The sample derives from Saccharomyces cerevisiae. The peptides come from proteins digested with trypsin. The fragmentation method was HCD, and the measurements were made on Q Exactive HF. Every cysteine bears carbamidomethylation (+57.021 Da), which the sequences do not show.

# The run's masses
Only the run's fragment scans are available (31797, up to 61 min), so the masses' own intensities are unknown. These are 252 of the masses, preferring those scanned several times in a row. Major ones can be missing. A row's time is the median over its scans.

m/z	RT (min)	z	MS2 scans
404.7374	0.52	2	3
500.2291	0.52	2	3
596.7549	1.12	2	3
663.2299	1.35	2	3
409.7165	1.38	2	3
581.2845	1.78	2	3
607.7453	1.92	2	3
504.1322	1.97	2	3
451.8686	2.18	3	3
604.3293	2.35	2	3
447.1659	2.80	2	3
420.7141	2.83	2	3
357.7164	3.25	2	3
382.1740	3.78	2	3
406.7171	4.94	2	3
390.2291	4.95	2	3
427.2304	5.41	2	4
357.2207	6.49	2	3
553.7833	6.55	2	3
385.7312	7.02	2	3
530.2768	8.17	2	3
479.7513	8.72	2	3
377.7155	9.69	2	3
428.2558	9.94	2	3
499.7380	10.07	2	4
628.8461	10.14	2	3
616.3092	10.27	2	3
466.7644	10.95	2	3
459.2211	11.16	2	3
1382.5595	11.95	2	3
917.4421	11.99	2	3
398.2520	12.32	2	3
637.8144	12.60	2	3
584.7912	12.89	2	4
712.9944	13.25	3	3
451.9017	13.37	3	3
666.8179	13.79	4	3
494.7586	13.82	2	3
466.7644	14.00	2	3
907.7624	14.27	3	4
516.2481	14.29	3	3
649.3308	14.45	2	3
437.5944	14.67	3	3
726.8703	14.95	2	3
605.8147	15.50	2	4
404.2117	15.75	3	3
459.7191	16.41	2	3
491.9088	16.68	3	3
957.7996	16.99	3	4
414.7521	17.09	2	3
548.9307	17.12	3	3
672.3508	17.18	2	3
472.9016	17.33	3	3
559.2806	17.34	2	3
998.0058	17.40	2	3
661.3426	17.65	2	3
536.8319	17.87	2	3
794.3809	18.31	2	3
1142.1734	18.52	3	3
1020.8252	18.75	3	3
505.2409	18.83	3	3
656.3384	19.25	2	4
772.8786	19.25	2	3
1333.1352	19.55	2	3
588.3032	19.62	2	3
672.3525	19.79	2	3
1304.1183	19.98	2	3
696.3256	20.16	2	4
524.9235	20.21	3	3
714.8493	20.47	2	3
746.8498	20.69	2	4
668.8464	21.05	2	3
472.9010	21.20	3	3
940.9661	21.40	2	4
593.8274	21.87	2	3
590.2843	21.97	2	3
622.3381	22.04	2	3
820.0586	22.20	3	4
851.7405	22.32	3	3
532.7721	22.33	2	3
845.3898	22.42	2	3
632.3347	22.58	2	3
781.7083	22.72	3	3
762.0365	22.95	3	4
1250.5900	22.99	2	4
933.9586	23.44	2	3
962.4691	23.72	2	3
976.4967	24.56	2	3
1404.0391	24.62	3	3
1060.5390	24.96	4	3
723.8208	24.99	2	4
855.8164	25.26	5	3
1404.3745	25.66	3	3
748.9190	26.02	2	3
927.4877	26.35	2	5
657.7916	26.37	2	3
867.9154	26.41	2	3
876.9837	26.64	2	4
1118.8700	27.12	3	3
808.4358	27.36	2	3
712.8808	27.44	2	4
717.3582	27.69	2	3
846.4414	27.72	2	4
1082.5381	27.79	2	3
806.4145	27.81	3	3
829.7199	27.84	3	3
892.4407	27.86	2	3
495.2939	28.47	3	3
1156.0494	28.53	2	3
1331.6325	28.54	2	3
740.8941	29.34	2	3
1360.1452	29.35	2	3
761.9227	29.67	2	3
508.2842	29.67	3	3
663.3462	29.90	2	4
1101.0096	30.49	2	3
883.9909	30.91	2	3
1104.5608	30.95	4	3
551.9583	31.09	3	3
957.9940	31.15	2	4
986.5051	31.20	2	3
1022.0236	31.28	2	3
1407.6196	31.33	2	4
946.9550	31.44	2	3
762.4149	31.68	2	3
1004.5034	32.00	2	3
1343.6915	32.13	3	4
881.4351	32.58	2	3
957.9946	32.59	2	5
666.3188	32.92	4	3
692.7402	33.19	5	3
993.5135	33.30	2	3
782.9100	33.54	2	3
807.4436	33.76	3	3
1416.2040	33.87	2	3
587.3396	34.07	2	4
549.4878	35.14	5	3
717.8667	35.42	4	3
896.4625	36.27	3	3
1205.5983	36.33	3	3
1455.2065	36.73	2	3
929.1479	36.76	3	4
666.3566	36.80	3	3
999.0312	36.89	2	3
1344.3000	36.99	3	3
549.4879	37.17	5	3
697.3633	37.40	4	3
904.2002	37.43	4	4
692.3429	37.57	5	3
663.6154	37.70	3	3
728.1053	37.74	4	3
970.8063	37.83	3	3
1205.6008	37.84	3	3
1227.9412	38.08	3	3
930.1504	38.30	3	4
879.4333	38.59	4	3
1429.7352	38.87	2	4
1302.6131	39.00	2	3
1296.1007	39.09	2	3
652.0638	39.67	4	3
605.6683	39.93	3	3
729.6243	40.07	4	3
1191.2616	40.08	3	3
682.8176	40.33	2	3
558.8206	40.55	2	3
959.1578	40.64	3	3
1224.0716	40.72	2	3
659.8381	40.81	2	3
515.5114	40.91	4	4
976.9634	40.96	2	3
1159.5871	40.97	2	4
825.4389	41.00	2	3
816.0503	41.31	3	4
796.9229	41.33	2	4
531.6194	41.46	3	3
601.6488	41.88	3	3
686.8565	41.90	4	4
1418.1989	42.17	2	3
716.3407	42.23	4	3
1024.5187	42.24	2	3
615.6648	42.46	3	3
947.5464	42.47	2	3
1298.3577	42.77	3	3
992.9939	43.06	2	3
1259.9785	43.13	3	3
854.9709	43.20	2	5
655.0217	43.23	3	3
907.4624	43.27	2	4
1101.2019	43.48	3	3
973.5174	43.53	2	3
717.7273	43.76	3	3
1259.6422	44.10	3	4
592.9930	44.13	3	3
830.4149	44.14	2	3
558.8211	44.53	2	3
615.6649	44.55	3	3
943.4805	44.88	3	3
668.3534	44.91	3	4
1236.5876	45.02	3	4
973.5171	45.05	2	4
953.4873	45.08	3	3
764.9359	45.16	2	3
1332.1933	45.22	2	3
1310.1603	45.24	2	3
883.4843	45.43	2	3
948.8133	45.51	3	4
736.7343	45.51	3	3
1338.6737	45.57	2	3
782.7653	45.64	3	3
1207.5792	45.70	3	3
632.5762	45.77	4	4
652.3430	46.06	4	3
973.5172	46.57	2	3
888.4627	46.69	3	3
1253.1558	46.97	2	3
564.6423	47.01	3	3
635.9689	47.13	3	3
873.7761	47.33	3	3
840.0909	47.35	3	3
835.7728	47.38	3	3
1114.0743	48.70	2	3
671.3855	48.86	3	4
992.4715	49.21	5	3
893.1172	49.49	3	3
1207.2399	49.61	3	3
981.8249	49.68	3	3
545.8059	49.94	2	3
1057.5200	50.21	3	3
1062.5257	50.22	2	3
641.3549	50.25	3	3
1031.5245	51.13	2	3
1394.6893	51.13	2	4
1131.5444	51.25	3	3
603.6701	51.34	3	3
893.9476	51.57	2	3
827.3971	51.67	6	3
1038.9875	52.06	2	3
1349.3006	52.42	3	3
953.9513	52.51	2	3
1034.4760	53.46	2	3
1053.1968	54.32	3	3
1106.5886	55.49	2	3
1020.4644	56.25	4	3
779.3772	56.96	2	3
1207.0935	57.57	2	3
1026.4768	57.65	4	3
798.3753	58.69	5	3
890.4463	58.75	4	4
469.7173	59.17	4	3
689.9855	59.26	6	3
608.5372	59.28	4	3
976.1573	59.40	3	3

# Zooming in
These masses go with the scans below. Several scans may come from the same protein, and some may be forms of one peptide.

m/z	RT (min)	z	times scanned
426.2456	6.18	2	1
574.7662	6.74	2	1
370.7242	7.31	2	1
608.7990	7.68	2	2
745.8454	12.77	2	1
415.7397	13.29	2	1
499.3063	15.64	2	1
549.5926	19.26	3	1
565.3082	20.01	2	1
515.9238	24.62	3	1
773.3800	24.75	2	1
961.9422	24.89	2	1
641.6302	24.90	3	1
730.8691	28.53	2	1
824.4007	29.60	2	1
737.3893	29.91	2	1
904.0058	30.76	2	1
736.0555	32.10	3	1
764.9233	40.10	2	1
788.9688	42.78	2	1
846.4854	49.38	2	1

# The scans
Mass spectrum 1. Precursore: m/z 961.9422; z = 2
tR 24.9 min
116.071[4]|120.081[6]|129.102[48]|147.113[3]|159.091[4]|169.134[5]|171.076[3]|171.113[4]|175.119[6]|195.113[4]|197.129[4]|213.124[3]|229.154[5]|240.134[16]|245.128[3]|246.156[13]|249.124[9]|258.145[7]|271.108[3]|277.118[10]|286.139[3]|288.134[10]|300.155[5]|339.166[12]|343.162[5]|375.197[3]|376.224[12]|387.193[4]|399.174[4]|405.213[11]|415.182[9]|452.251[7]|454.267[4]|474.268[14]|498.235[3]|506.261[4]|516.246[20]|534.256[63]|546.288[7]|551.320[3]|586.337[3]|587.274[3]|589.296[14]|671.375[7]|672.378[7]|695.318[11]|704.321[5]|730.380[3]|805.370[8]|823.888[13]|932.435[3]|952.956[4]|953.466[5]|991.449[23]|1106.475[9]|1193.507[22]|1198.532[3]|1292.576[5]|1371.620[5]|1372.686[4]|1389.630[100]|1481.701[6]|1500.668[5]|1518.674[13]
Fragment assignments:
y1 175.119
y2 246.156
y3 375.197
y4 474.268
y5 589.296
y6 704.321
y7 805.370
y8 991.449
y9 1106.475
y10 1193.507
y11 1292.576
y12 1389.630
y12^2 695.318
y13 1518.674
y14^2 823.888
b2 277.118
b3 405.213
b4 534.256
b6 730.380
b8 932.435
y12-18 1371.620
y13-18 1500.668
b4-18 516.246
a2 249.124
a4 506.261
int(PV-28) 169.134
int(PV) 197.129
int(EK-18) 240.134
int(EK) 258.145
int(WT) 288.134
int(VEA) 300.155
int(DVEA) 415.182
int(KEPV) 454.267
Imm-F 120.081
Imm-W 159.091
Likeliest peptide: FEKEPVSDWTDDVEAR
Assignment confidence: near certain
Source protein: Pyruvate kinase 1 (CDC19, P00549)

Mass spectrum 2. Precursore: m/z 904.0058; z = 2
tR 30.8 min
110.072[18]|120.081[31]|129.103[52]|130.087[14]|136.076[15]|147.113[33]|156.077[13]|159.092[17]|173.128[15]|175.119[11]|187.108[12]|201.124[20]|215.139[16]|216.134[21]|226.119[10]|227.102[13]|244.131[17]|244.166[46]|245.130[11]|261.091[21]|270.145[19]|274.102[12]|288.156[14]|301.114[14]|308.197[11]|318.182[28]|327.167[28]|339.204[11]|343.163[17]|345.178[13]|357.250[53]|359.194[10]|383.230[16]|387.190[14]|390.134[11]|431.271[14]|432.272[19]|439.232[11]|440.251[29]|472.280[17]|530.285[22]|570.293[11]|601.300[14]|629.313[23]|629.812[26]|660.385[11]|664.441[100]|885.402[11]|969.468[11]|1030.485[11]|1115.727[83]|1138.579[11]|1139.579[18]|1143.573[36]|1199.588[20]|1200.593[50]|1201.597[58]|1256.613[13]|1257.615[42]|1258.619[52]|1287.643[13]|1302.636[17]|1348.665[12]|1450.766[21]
Fragment assignments:
y1 147.113
y3 357.250
y6 664.441
y10 1115.727
b2 261.091
b3 390.134
b9 1030.485
b10 1143.573
b13 1450.766
y1-18 129.103
y1-17 130.087
b8-17 885.402
int(IPP) 308.197
int(PLQ) 339.204
Likeliest peptide: MEESSKPLQIPPLPLK
Assignment confidence: very likely
Source protein: C-1-tetrahydrofolate synthase, cytoplasmic (ADE3, P07245)

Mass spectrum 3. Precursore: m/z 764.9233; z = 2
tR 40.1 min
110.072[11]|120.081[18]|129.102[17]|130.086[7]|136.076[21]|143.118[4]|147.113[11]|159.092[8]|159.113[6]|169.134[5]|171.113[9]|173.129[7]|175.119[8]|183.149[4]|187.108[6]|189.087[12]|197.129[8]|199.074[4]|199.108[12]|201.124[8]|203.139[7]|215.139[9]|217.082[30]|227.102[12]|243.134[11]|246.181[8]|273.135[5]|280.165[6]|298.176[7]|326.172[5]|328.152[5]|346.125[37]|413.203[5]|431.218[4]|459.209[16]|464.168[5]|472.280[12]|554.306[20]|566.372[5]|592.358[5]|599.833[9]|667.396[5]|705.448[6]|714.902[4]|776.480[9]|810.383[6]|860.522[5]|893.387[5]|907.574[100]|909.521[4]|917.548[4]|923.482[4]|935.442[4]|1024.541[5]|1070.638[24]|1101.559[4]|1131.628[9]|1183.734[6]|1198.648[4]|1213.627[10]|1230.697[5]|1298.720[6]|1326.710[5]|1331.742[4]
Fragment assignments:
y2 203.139
y9 907.574
y10 1070.638
y11 1183.734
y11^2 592.358
b2 217.082
b3 346.125
b4 459.209
b11 1213.627
b12 1326.710
b2-18 199.074
a2 189.087
a12 1298.720
int(EL-28) 215.139
int(EL) 243.134
Imm-Y 136.076
Likeliest peptide: SEELYPGRPLAIAL
Assignment confidence: likely
Source protein: Pyruvate kinase 1 (CDC19, P00549), if the peptide is right

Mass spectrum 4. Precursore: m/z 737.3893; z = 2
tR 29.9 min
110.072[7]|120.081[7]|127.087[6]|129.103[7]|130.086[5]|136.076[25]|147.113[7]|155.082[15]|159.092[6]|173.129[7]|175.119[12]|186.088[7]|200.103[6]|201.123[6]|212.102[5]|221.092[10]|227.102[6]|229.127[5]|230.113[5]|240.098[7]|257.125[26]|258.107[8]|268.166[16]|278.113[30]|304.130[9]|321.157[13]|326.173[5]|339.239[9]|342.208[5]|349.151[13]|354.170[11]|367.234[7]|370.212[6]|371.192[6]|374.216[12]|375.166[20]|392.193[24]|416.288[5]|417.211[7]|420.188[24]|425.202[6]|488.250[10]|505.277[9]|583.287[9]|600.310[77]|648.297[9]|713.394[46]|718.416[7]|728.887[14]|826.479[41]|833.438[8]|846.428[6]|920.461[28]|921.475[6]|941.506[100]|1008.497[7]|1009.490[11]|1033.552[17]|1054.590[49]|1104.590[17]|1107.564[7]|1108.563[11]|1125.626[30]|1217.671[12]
Fragment assignments:
y1 175.119
y3 374.216
y5 600.310
y6 713.394
y7 826.479
y8 941.506
y9 1054.590
y10 1125.626
b2 221.092
b3 278.113
b4 349.151
b5 420.188
b7 648.297
y5-17 583.287
a4 321.157
a5 392.193
int(GGA) 186.088
int(AQ) 200.103
int(PE) 227.102
int(GGAA) 257.125
int(AAID) 371.192
Imm-Y 136.076
Likeliest peptide: YGGAAIDILPEAQR
Assignment confidence: near certain
Source protein: C-1-tetrahydrofolate synthase, cytoplasmic (ADE3, P07245)

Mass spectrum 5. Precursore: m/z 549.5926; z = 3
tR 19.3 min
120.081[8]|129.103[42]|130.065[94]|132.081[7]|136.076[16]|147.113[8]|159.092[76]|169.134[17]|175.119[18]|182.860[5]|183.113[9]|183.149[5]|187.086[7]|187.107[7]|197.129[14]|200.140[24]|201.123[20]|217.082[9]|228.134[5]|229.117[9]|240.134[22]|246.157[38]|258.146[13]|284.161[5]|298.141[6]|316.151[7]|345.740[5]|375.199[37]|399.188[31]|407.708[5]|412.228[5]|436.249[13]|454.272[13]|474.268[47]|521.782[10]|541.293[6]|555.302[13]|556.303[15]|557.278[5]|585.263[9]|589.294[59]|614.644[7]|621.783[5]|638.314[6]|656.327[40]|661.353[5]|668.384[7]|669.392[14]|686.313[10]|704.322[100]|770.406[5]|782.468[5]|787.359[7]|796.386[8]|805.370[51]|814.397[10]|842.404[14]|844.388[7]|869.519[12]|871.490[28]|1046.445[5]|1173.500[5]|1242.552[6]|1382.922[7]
Relative to scan 1, the neutral mass is about 276.11 Da lighter. The peaks in common include that scan's y1, y2, y3, y4, y5, y6 and y7. Moved by the same mass: that scan's b4 to 258.146 (b2 here), b8 to 656.327 (b6 here).
Fragment assignments:
y1 175.119
y2 246.157
y3 375.199
y4 474.268
y5 589.294
y6 704.322
y7 805.370
b2 258.146
b5 541.293
b6 656.327
b7 842.404
b10 1173.500
y6-18 686.313
y7-18 787.359
b2-18 240.134
b6-18 638.314
int(PV-28) 169.134
int(VS) 187.107
int(PV) 197.129
int(VE-28) 201.123
int(TD) 217.082
int(VE) 229.117
int(PVS) 284.161
int(PVSD) 399.188
int(PVSDW) 585.263
Imm-W 159.092
Likeliest peptide: KEPVSDWTDDVEAR
Assignment confidence: near certain
Source protein: Pyruvate kinase 1 (CDC19, P00549)

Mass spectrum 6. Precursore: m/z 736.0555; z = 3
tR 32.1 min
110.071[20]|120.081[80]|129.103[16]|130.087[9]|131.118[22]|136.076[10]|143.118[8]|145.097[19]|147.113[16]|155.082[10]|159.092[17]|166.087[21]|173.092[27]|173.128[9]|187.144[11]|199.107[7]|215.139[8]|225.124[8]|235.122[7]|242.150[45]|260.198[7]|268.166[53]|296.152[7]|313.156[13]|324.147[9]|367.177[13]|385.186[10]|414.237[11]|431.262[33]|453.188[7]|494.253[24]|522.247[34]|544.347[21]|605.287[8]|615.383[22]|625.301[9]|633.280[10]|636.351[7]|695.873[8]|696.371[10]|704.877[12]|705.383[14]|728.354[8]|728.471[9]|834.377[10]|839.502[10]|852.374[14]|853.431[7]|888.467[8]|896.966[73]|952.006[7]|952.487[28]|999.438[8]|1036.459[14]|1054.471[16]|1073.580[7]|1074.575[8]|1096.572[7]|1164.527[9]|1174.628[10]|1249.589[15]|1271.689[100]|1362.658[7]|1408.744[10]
Fragment assignments:
y1 147.113
y2 260.198
y4 431.262
y5 544.347
y6 615.383
y7 728.471
y10 1073.580
y11 1174.628
y12 1271.689
y12^2 636.351
y13 1408.744
y13^2 704.877
y16^2 896.966
b2 173.092
b4 414.237
y1-18 129.103
y1-17 130.087
y8-18 839.502
y13-18^2 695.873
y13-17^2 696.371
y17-17^2 952.487
b2-18 155.082
b3-18 268.166
a2 145.097
int(TL-28) 187.144
int(PT) 199.107
int(TL) 215.139
int(HP) 235.122
int(LQ) 242.150
int(WH-28) 296.152
int(WH) 324.147
int(PTW-18) 367.177
int(PTW) 385.186
int(PTWH) 522.247
Imm-H 110.071
Imm-W 159.092
y13^2 isotope 705.383
y10 isotope 1074.575
Likeliest peptide: ATLQPTWHPTSEELAIGNIK
Assignment confidence: near certain
Source protein: Small COPII coat GTPase SAR1 (SAR1, P20606)

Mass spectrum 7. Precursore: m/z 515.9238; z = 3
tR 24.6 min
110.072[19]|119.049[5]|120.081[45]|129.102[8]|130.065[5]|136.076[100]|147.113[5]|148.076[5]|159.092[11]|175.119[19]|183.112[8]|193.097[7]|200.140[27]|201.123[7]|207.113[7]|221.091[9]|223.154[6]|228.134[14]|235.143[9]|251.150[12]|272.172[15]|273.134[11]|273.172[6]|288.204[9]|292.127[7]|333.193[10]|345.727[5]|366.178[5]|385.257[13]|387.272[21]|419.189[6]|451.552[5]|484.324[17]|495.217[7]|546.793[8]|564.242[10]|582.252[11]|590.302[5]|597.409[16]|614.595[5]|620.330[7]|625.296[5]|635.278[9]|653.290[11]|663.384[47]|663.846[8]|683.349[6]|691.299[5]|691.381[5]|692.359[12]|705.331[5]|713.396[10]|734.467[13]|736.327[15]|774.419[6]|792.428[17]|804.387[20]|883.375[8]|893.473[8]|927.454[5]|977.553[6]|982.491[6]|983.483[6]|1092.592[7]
Fragment assignments:
y1 175.119
y2 288.204
y3 387.272
y5 663.384
y6 792.428
y7 893.473
b2 251.150
b3 366.178
b4 495.217
b5 582.252
b6 653.290
b8 883.375
y6-18 774.419
b5-18 564.242
b6-18 635.278
b7-18 736.327
a2 223.154
a6 625.296
Imm-H 110.072
Imm-F 120.081
Likeliest peptide: HLDESATEFEVLR
Assignment confidence: near certain
Source protein: C-1-tetrahydrofolate synthase, cytoplasmic (ADE3, P07245)

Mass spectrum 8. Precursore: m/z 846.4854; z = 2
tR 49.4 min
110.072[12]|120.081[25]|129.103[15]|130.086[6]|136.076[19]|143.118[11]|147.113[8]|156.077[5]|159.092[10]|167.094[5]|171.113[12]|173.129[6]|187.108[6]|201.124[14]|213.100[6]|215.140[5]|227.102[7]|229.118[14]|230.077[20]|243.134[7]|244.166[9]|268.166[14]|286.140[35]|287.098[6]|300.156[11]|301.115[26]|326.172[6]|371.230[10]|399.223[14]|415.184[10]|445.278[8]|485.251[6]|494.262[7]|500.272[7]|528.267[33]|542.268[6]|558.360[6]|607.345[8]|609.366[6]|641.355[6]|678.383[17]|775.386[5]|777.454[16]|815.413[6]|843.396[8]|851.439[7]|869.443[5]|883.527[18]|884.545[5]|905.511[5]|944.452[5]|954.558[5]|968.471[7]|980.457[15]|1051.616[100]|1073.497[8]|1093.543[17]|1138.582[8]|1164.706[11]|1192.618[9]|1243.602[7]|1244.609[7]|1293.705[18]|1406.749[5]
Fragment assignments:
y1 147.113
y4 445.278
y5 558.360
y8 883.527
y9 954.558
y10 1051.616
y11 1164.706
b2 229.118
b3 286.140
b4 399.223
b5 528.267
b6 641.355
y1-18 129.103
y1-17 130.086
a2 201.124
a4 371.230
a5 500.272
int(GIE) 300.156
int(PEV) 326.172
int(PAPEV) 494.262
int(PAPEVL) 607.345
Likeliest peptide: DLGIEIPAPEVLAVQK
Assignment confidence: near certain
Source protein: Pyruvate kinase 1 (CDC19, P00549)

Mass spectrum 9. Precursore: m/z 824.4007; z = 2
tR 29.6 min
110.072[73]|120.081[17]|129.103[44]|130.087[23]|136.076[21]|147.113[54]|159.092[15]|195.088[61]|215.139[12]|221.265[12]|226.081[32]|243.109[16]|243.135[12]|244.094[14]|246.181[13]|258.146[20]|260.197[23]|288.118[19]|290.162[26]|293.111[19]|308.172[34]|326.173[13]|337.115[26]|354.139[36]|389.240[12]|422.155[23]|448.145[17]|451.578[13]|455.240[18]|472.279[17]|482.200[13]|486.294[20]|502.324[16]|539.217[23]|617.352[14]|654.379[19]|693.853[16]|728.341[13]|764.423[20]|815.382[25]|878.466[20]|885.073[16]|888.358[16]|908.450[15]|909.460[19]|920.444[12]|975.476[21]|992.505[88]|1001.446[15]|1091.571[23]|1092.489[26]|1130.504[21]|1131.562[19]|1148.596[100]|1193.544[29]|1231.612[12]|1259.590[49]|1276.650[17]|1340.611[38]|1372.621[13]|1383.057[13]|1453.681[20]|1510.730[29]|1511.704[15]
Fragment assignments:
y1 147.113
y2 260.197
y4 502.324
y5 617.352
y6 764.423
y7 878.466
y8 992.505
y9 1091.571
y10 1148.596
y11 1276.650
b2 244.094
y1-18 129.103
y1-17 130.087
y8-17 975.476
y10-17 1131.562
y12-18^2 693.853
b2-18 226.081
b3-18 354.139
b4-18 482.200
b5-18 539.217
Imm-F 120.081
Likeliest peptide: ENQQGVNNFDEILK
Assignment confidence: near certain
Source protein: Pyruvate kinase 1 (CDC19, P00549)

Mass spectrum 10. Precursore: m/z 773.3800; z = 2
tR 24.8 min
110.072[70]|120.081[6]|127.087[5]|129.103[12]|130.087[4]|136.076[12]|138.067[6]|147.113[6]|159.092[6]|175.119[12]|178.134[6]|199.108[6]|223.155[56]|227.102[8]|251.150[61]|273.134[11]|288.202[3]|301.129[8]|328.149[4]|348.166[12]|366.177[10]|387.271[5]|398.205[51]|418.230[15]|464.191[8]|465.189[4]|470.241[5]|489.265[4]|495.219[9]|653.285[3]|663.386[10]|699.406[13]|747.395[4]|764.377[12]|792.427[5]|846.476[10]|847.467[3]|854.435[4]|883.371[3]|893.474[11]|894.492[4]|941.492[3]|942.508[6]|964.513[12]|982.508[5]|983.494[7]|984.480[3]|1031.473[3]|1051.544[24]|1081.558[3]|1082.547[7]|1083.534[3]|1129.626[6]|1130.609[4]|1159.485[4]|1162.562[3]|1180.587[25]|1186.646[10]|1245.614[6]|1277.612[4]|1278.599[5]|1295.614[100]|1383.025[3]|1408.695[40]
Same neutral mass as scan 7, in a different charge state and at about the same time. The peaks in common include scan 7's b6, b8, y1, y2, y3, y5, y6 and y7.
Fragment assignments:
y1 175.119
y2 288.202
y3 387.271
y5 663.386
y6 792.427
y7 893.474
y8 964.513
y9 1051.544
y10 1180.587
y11 1295.614
y12 1408.695
b2 251.150
b3 366.177
b4 495.219
b6 653.285
b8 883.371
b10 1159.485
y11-18 1277.612
y11-17 1278.599
b3-18 348.166
a2 223.155
p-18^2 764.377
Imm-H 110.072
Imm-F 120.081
Likeliest peptide: HLDESATEFEVLR
Assignment confidence: near certain
Source protein: C-1-tetrahydrofolate synthase, cytoplasmic (ADE3, P07245)

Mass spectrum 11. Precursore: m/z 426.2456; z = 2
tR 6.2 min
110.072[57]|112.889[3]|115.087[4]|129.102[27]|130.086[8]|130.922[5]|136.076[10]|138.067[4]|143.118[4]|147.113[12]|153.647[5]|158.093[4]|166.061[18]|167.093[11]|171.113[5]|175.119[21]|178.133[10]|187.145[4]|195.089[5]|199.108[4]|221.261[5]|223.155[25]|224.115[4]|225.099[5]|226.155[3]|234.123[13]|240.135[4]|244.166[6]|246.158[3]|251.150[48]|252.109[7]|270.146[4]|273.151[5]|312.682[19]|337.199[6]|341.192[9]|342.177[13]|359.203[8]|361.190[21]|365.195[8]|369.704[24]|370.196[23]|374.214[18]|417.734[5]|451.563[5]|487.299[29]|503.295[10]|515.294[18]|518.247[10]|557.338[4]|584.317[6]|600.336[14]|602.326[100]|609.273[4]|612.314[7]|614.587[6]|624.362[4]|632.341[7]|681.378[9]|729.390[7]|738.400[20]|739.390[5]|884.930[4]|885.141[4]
Fragment assignments:
y1 175.119
y2 246.158
y3 374.214
y4 487.299
y5 624.362
y5^2 312.682
y6 681.378
y6^2 341.192
y7 738.400
y7^2 369.704
b2 171.113
b4 365.195
y1-17 158.093
y7-17^2 361.190
a2 143.118
a4 337.199
p-17^2 417.734
int(GGH) 252.109
Imm-H 110.072
Likeliest peptide: LGGHIQAR
Assignment confidence: near certain
Source protein: Small COPII coat GTPase SAR1 (SAR1, P20606)

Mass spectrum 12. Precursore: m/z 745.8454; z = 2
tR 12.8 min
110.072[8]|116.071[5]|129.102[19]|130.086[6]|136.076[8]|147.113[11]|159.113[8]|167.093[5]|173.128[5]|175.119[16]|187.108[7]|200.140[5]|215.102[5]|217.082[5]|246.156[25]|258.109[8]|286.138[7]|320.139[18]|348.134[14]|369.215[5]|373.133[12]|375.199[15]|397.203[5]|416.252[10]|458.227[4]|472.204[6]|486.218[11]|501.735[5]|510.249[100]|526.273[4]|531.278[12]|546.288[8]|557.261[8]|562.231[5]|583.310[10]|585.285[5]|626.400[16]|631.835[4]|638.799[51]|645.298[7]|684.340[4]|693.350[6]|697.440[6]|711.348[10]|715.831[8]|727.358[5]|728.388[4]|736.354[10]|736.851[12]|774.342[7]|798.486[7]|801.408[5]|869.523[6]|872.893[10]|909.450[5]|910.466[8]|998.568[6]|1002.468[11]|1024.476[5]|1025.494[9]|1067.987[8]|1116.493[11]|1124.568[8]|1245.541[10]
Fragment assignments:
y1 175.119
y2 246.156
y3 375.199
y6^2 397.203
y8^2 510.249
y11^2 638.799
b2 215.102
b3 286.138
b5 472.204
b10 1116.493
b11 1245.541
y8-17 1002.468
y8-17^2 501.735
a2 187.108
int(DAA) 258.109
int(DAAD) 373.133
int(PERFD) 645.298
int(PERFDE) 774.342
Likeliest peptide: VDAADPERFDEAR
Assignment confidence: near certain
Source protein: Small COPII coat GTPase SAR1 (SAR1, P20606)

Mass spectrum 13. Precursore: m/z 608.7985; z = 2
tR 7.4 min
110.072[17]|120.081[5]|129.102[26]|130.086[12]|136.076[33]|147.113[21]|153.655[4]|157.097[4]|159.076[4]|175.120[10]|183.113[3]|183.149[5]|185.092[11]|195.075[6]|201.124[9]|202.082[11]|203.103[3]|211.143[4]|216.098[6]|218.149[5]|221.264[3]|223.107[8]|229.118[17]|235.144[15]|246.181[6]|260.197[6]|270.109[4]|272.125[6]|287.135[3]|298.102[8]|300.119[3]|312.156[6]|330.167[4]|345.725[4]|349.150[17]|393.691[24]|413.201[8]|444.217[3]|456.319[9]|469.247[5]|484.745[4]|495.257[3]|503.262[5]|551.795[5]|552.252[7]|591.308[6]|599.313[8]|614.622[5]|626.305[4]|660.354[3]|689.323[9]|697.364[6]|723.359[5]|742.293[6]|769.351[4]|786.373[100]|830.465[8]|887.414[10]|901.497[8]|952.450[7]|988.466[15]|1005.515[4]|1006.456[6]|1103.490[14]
Fragment assignments:
y1 175.120
y4 503.262
y6 689.323
y7 786.373
y7^2 393.691
y8 887.414
y8^2 444.217
y9 988.466
y10 1103.490
y10^2 552.252
b2 229.118
b3 330.167
y2-17 287.135
y7-17 769.351
b3-18 312.156
b4-18 413.201
a2 201.124
int(TT-18) 185.092
int(TT) 203.103
Likeliest peptide: IDTTPGEQAER
Assignment confidence: very likely
Source protein: Altered inheritance of mitochondria protein 21 (AIM21, P40563)

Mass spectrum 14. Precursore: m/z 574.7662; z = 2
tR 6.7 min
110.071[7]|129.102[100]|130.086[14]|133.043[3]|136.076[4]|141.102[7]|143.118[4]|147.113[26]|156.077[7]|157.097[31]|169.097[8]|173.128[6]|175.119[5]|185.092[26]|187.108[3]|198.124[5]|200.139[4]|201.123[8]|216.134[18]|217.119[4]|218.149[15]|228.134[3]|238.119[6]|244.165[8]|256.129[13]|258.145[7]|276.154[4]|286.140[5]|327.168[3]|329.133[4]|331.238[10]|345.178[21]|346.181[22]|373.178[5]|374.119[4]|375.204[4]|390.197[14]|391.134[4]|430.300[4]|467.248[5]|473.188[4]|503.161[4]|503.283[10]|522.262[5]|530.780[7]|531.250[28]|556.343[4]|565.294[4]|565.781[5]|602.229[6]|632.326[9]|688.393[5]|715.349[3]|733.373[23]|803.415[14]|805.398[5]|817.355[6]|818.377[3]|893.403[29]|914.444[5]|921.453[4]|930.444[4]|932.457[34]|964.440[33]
Fragment assignments:
y1 147.113
y2 276.154
y3 390.197
y4 503.283
y5 632.326
y6 733.373
y7 893.403
y8 964.440
y9^2 531.250
b2 185.092
b3 256.129
y1-18 129.102
y1-17 130.086
y2-18 258.145
b3-18 238.119
a2 157.097
a3 228.134
int(PA-28) 141.102
int(PA) 169.097
Imm-C(cam) 133.043
Likeliest peptide: SPACTEINEK
Assignment confidence: near certain
Source protein: Eukaryotic translation initiation factor 2 subunit gamma (GCD11, P32481)

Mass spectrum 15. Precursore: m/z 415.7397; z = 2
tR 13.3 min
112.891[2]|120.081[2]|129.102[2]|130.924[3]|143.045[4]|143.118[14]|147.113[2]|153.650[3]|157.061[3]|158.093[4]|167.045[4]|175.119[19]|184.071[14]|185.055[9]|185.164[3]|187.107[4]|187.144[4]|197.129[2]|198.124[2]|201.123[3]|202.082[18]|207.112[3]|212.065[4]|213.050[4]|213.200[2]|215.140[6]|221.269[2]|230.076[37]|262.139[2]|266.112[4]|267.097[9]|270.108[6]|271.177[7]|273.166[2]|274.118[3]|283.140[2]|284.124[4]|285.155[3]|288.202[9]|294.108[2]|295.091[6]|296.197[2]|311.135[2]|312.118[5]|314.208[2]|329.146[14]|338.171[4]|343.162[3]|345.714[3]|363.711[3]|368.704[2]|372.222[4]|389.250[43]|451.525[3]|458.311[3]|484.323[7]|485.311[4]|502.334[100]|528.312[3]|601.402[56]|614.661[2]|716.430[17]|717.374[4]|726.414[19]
Fragment assignments:
y1 175.119
y2 288.202
y3 389.250
y4 502.334
y5 601.402
y6 716.430
b2 230.076
b3 329.146
y1-17 158.093
y2-17 271.177
y3-17 372.222
y4-18 484.323
y4-17 485.311
b2-18 212.065
b2-17 213.050
b3-18 311.135
b3-17 312.118
a2 202.082
int(LT-28) 187.144
int(LT-18) 197.129
int(LT) 215.140
int(VLT-18) 296.197
int(VLT) 314.208
Likeliest peptide: NDVLTIR
Assignment confidence: near certain
Source protein: Pyruvate kinase 1 (CDC19, P00549)

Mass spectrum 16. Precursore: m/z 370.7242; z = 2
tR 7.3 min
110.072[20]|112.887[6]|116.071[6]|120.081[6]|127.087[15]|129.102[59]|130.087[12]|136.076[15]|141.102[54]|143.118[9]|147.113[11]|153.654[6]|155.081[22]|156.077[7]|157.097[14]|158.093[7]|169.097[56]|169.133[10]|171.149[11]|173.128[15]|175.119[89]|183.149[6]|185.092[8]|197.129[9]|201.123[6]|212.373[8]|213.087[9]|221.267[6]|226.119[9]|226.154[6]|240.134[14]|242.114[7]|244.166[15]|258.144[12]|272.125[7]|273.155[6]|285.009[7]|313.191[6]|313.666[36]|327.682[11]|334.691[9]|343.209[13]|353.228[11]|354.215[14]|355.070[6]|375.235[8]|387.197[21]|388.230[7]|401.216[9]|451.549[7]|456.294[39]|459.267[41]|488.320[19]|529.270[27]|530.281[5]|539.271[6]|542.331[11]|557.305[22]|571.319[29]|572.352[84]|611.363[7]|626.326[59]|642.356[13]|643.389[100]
Fragment assignments:
y1 175.119
y3 388.230
y4 459.267
y5 572.352
y6 643.389
b2 169.097
y1-17 158.093
a2 141.102
Likeliest peptide: PAIANVR
Assignment confidence: near certain
Source protein: C-1-tetrahydrofolate synthase, cytoplasmic (ADE3, P07245)

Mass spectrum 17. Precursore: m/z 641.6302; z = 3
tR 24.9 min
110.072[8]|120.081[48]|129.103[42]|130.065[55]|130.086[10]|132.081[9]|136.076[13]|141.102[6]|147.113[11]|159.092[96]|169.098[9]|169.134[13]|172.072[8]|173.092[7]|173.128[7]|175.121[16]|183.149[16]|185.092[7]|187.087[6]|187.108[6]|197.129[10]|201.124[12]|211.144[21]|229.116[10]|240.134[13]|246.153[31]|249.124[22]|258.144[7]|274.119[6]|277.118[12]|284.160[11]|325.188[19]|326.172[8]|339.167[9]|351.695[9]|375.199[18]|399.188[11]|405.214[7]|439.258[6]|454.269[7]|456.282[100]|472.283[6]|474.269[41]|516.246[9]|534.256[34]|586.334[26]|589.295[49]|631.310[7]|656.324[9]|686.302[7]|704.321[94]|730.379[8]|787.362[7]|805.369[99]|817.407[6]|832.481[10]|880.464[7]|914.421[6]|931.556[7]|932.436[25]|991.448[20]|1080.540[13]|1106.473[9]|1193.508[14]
Same neutral mass as scan 1, at another charge and at about the same time. Recurring here: scan 1's y3, y4, y5, y6, y7, y8, y9 and y10.
Fragment assignments:
y1 175.121
y3 375.199
y4 474.269
y5 589.295
y6 704.321
y7 805.369
y8 991.448
y9 1106.473
y10 1193.508
b2 277.118
b3 405.214
b4 534.256
b5 631.310
b6 730.379
b7 817.407
b8 932.436
y7-18 787.362
b4-18 516.246
b8-18 914.421
a2 249.124
int(VS-18) 169.098
int(PV-28) 169.134
int(VS) 187.108
int(PV) 197.129
int(VE-28) 201.124
int(VE) 229.116
int(EK-18) 240.134
int(EK) 258.144
int(PVS) 284.160
int(EPV) 326.172
int(PVSD) 399.188
int(KEPV) 454.269
Imm-F 120.081
Imm-W 159.092
Likeliest peptide: FEKEPVSDWTDDVEAR
Assignment confidence: near certain
Source protein: Pyruvate kinase 1 (CDC19, P00549)

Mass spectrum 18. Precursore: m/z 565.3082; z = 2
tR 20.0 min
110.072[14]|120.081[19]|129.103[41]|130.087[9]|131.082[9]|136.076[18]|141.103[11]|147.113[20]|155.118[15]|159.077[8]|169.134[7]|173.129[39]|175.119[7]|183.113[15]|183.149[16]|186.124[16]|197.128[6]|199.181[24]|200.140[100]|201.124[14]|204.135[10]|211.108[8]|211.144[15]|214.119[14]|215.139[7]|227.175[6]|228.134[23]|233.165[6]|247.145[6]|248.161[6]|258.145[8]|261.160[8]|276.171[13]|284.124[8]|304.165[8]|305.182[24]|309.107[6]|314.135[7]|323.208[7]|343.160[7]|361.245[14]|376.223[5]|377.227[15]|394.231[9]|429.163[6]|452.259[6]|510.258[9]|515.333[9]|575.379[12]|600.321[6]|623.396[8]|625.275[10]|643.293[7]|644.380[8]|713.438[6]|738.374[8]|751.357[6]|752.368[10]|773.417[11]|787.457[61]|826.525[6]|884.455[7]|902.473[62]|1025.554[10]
Fragment assignments:
y1 147.113
y3 361.245
y5 575.379
y7 787.457
y7^2 394.231
b2 228.134
b3 343.160
y1-18 129.103
y1-17 130.087
b2-17 211.108
b7-18 751.357
a2 200.140
int(PDT) 314.135
int(DPDT) 429.163
Likeliest peptide: NIDPDTITIK
Assignment confidence: near certain
Source protein: C-1-tetrahydrofolate synthase, cytoplasmic (ADE3, P07245)

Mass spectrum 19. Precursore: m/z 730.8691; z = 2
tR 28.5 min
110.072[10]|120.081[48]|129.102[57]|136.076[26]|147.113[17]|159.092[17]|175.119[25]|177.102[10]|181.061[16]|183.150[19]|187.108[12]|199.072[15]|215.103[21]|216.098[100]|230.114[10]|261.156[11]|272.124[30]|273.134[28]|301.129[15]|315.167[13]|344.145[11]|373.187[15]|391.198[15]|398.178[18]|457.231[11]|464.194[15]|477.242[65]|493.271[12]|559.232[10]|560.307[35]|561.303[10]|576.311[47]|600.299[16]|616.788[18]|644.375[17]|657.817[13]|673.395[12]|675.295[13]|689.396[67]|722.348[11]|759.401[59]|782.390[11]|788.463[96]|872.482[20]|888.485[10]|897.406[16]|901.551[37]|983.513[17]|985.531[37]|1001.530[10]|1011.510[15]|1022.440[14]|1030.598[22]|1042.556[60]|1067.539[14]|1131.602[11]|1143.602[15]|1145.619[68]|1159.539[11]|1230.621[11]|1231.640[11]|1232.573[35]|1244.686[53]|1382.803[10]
Fragment assignments:
y1 147.113
y2 261.156
y5 560.307
y6 673.395
y8 888.485
y9 985.531
y9^2 493.271
y10 1042.556
b2 215.103
b3 272.124
y1-18 129.102
a2 187.108
Imm-F 120.081
Likeliest peptide: VDGFGPTNIGELNK
Assignment confidence: near certain
Source protein: C-1-tetrahydrofolate synthase, cytoplasmic (ADE3, P07245)

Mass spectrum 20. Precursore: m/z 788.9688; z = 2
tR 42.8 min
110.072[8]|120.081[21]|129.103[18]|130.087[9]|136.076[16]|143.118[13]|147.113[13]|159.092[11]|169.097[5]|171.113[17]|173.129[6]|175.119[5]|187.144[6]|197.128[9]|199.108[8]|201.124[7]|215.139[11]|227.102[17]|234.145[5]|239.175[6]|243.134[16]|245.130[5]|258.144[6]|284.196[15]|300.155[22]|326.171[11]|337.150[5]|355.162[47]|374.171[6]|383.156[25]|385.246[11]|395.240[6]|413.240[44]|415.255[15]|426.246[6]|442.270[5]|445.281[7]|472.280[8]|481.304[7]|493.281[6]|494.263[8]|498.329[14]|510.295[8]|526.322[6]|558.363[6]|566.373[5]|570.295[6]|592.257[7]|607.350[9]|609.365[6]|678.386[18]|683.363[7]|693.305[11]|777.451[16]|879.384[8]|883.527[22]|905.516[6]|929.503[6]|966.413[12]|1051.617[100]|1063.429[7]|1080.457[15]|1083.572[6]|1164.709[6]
Against scan 8, this peptide measures about 115.03 Da lighter. The peaks in common include scan 8's y1, y4, y5, y8, y10 and y11. Moved by the same mass: that scan's b3 to 171.113 (b2 here), b4 to 284.196 (b3 here), b5 to 413.240 (b4 here), b6 to 526.322 (b5 here).
Fragment assignments:
y1 147.113
y4 445.281
y5 558.363
y8 883.527
y8^2 442.270
y10 1051.617
y11 1164.709
b2 171.113
b3 284.196
b4 413.240
b5 526.322
y1-18 129.103
y1-17 130.087
y2-17 258.144
a2 143.118
a4 385.246
a5 498.329
int(GIE) 300.155
int(PEV) 326.171
int(PAPEV) 494.263
int(PEVLA) 510.295
int(PAPEVL) 607.350
int(PEVLAV) 609.365
Likeliest peptide: LGIEIPAPEVLAVQK
Assignment confidence: near certain
Source protein: Pyruvate kinase 1 (CDC19, P00549)

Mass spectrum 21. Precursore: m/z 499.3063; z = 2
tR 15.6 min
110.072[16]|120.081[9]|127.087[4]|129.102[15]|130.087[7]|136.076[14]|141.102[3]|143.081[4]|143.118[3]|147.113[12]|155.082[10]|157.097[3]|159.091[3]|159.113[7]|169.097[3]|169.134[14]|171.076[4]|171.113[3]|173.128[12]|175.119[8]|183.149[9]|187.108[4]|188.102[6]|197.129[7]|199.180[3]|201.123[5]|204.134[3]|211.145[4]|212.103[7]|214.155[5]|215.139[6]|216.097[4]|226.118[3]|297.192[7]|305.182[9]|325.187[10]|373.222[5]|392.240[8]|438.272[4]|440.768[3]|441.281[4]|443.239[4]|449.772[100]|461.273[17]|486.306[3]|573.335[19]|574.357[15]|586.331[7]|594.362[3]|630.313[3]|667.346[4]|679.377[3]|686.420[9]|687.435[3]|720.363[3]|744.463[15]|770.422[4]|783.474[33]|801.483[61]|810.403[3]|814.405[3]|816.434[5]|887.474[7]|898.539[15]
Fragment assignments:
y1 147.113
y3 305.182
y5 461.273
y6 574.357
y7 687.435
y8 744.463
y9 801.483
y10 898.539
y10^2 449.772
b2 197.129
b7 594.362
y1-18 129.102
y1-17 130.087
y9-18 783.474
y9-18^2 392.240
y10-18^2 440.768
a2 169.134
int(PG-28) 127.087
int(GL-28) 143.118
int(PG) 155.082
int(GV) 157.097
int(GL) 171.113
int(PGG) 212.103
int(PGGL) 325.187
int(PGGLI) 438.272
Likeliest peptide: VPGGLIGVGTK
Assignment confidence: near certain
Source protein: Eukaryotic translation initiation factor 2 subunit gamma (GCD11, P32481)

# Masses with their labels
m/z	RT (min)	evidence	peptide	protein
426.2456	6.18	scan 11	LGGHIQAR	SAR1
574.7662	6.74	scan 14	SPACTEINEK	GCD11
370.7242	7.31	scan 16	PAIANVR	ADE3
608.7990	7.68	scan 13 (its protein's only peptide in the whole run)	IDTTPGEQAER	AIM21 (rests on one peptide)
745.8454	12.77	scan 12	VDAADPERFDEAR	SAR1
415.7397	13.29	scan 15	NDVLTIR	CDC19
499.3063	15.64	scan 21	VPGGLIGVGTK	GCD11
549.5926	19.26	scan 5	KEPVSDWTDDVEAR	CDC19
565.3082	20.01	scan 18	NIDPDTITIK	ADE3
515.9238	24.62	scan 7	HLDESATEFEVLR	ADE3
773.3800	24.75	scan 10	HLDESATEFEVLR	ADE3
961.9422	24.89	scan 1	FEKEPVSDWTDDVEAR	CDC19
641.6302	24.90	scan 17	FEKEPVSDWTDDVEAR	CDC19
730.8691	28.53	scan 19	VDGFGPTNIGELNK	ADE3
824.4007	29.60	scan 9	ENQQGVNNFDEILK	CDC19
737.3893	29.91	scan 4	YGGAAIDILPEAQR	ADE3
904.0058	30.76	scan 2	MEESSKPLQIPPLPLK	ADE3
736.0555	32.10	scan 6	ATLQPTWHPTSEELAIGNIK	SAR1
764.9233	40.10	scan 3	SEELYPGRPLAIAL (uncertain)	CDC19, if the peptide is right
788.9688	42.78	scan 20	LGIEIPAPEVLAVQK	CDC19
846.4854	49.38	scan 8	DLGIEIPAPEVLAVQK	CDC19

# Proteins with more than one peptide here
- Scans 1, 5, 8, 9, 15, 17 and 20: 6 peptides of Pyruvate kinase 1 (CDC19, P00549). These scans cover residues 219-225, 242-255, 266-281 and 444-459 of its 500 residues. Scan 3 may belong here too.
- Scans 2, 4, 7, 10, 16, 18 and 19: 6 peptides of C-1-tetrahydrofolate synthase, cytoplasmic (ADE3, P07245). These scans cover residues 70-82, 121-134, 300-315, 408-414, 527-536 and 846-859 of its 946 residues.
- Scans 6, 11 and 12: 3 peptides of Small COPII coat GTPase SAR1 (SAR1, P20606). These scans cover residues 49-68, 74-81 and 98-110 of its 190 residues.
- Scans 14 and 21: 2 peptides of Eukaryotic translation initiation factor 2 subunit gamma (GCD11, P32481). These scans cover residues 391-401 and 489-498 of its 527 residues.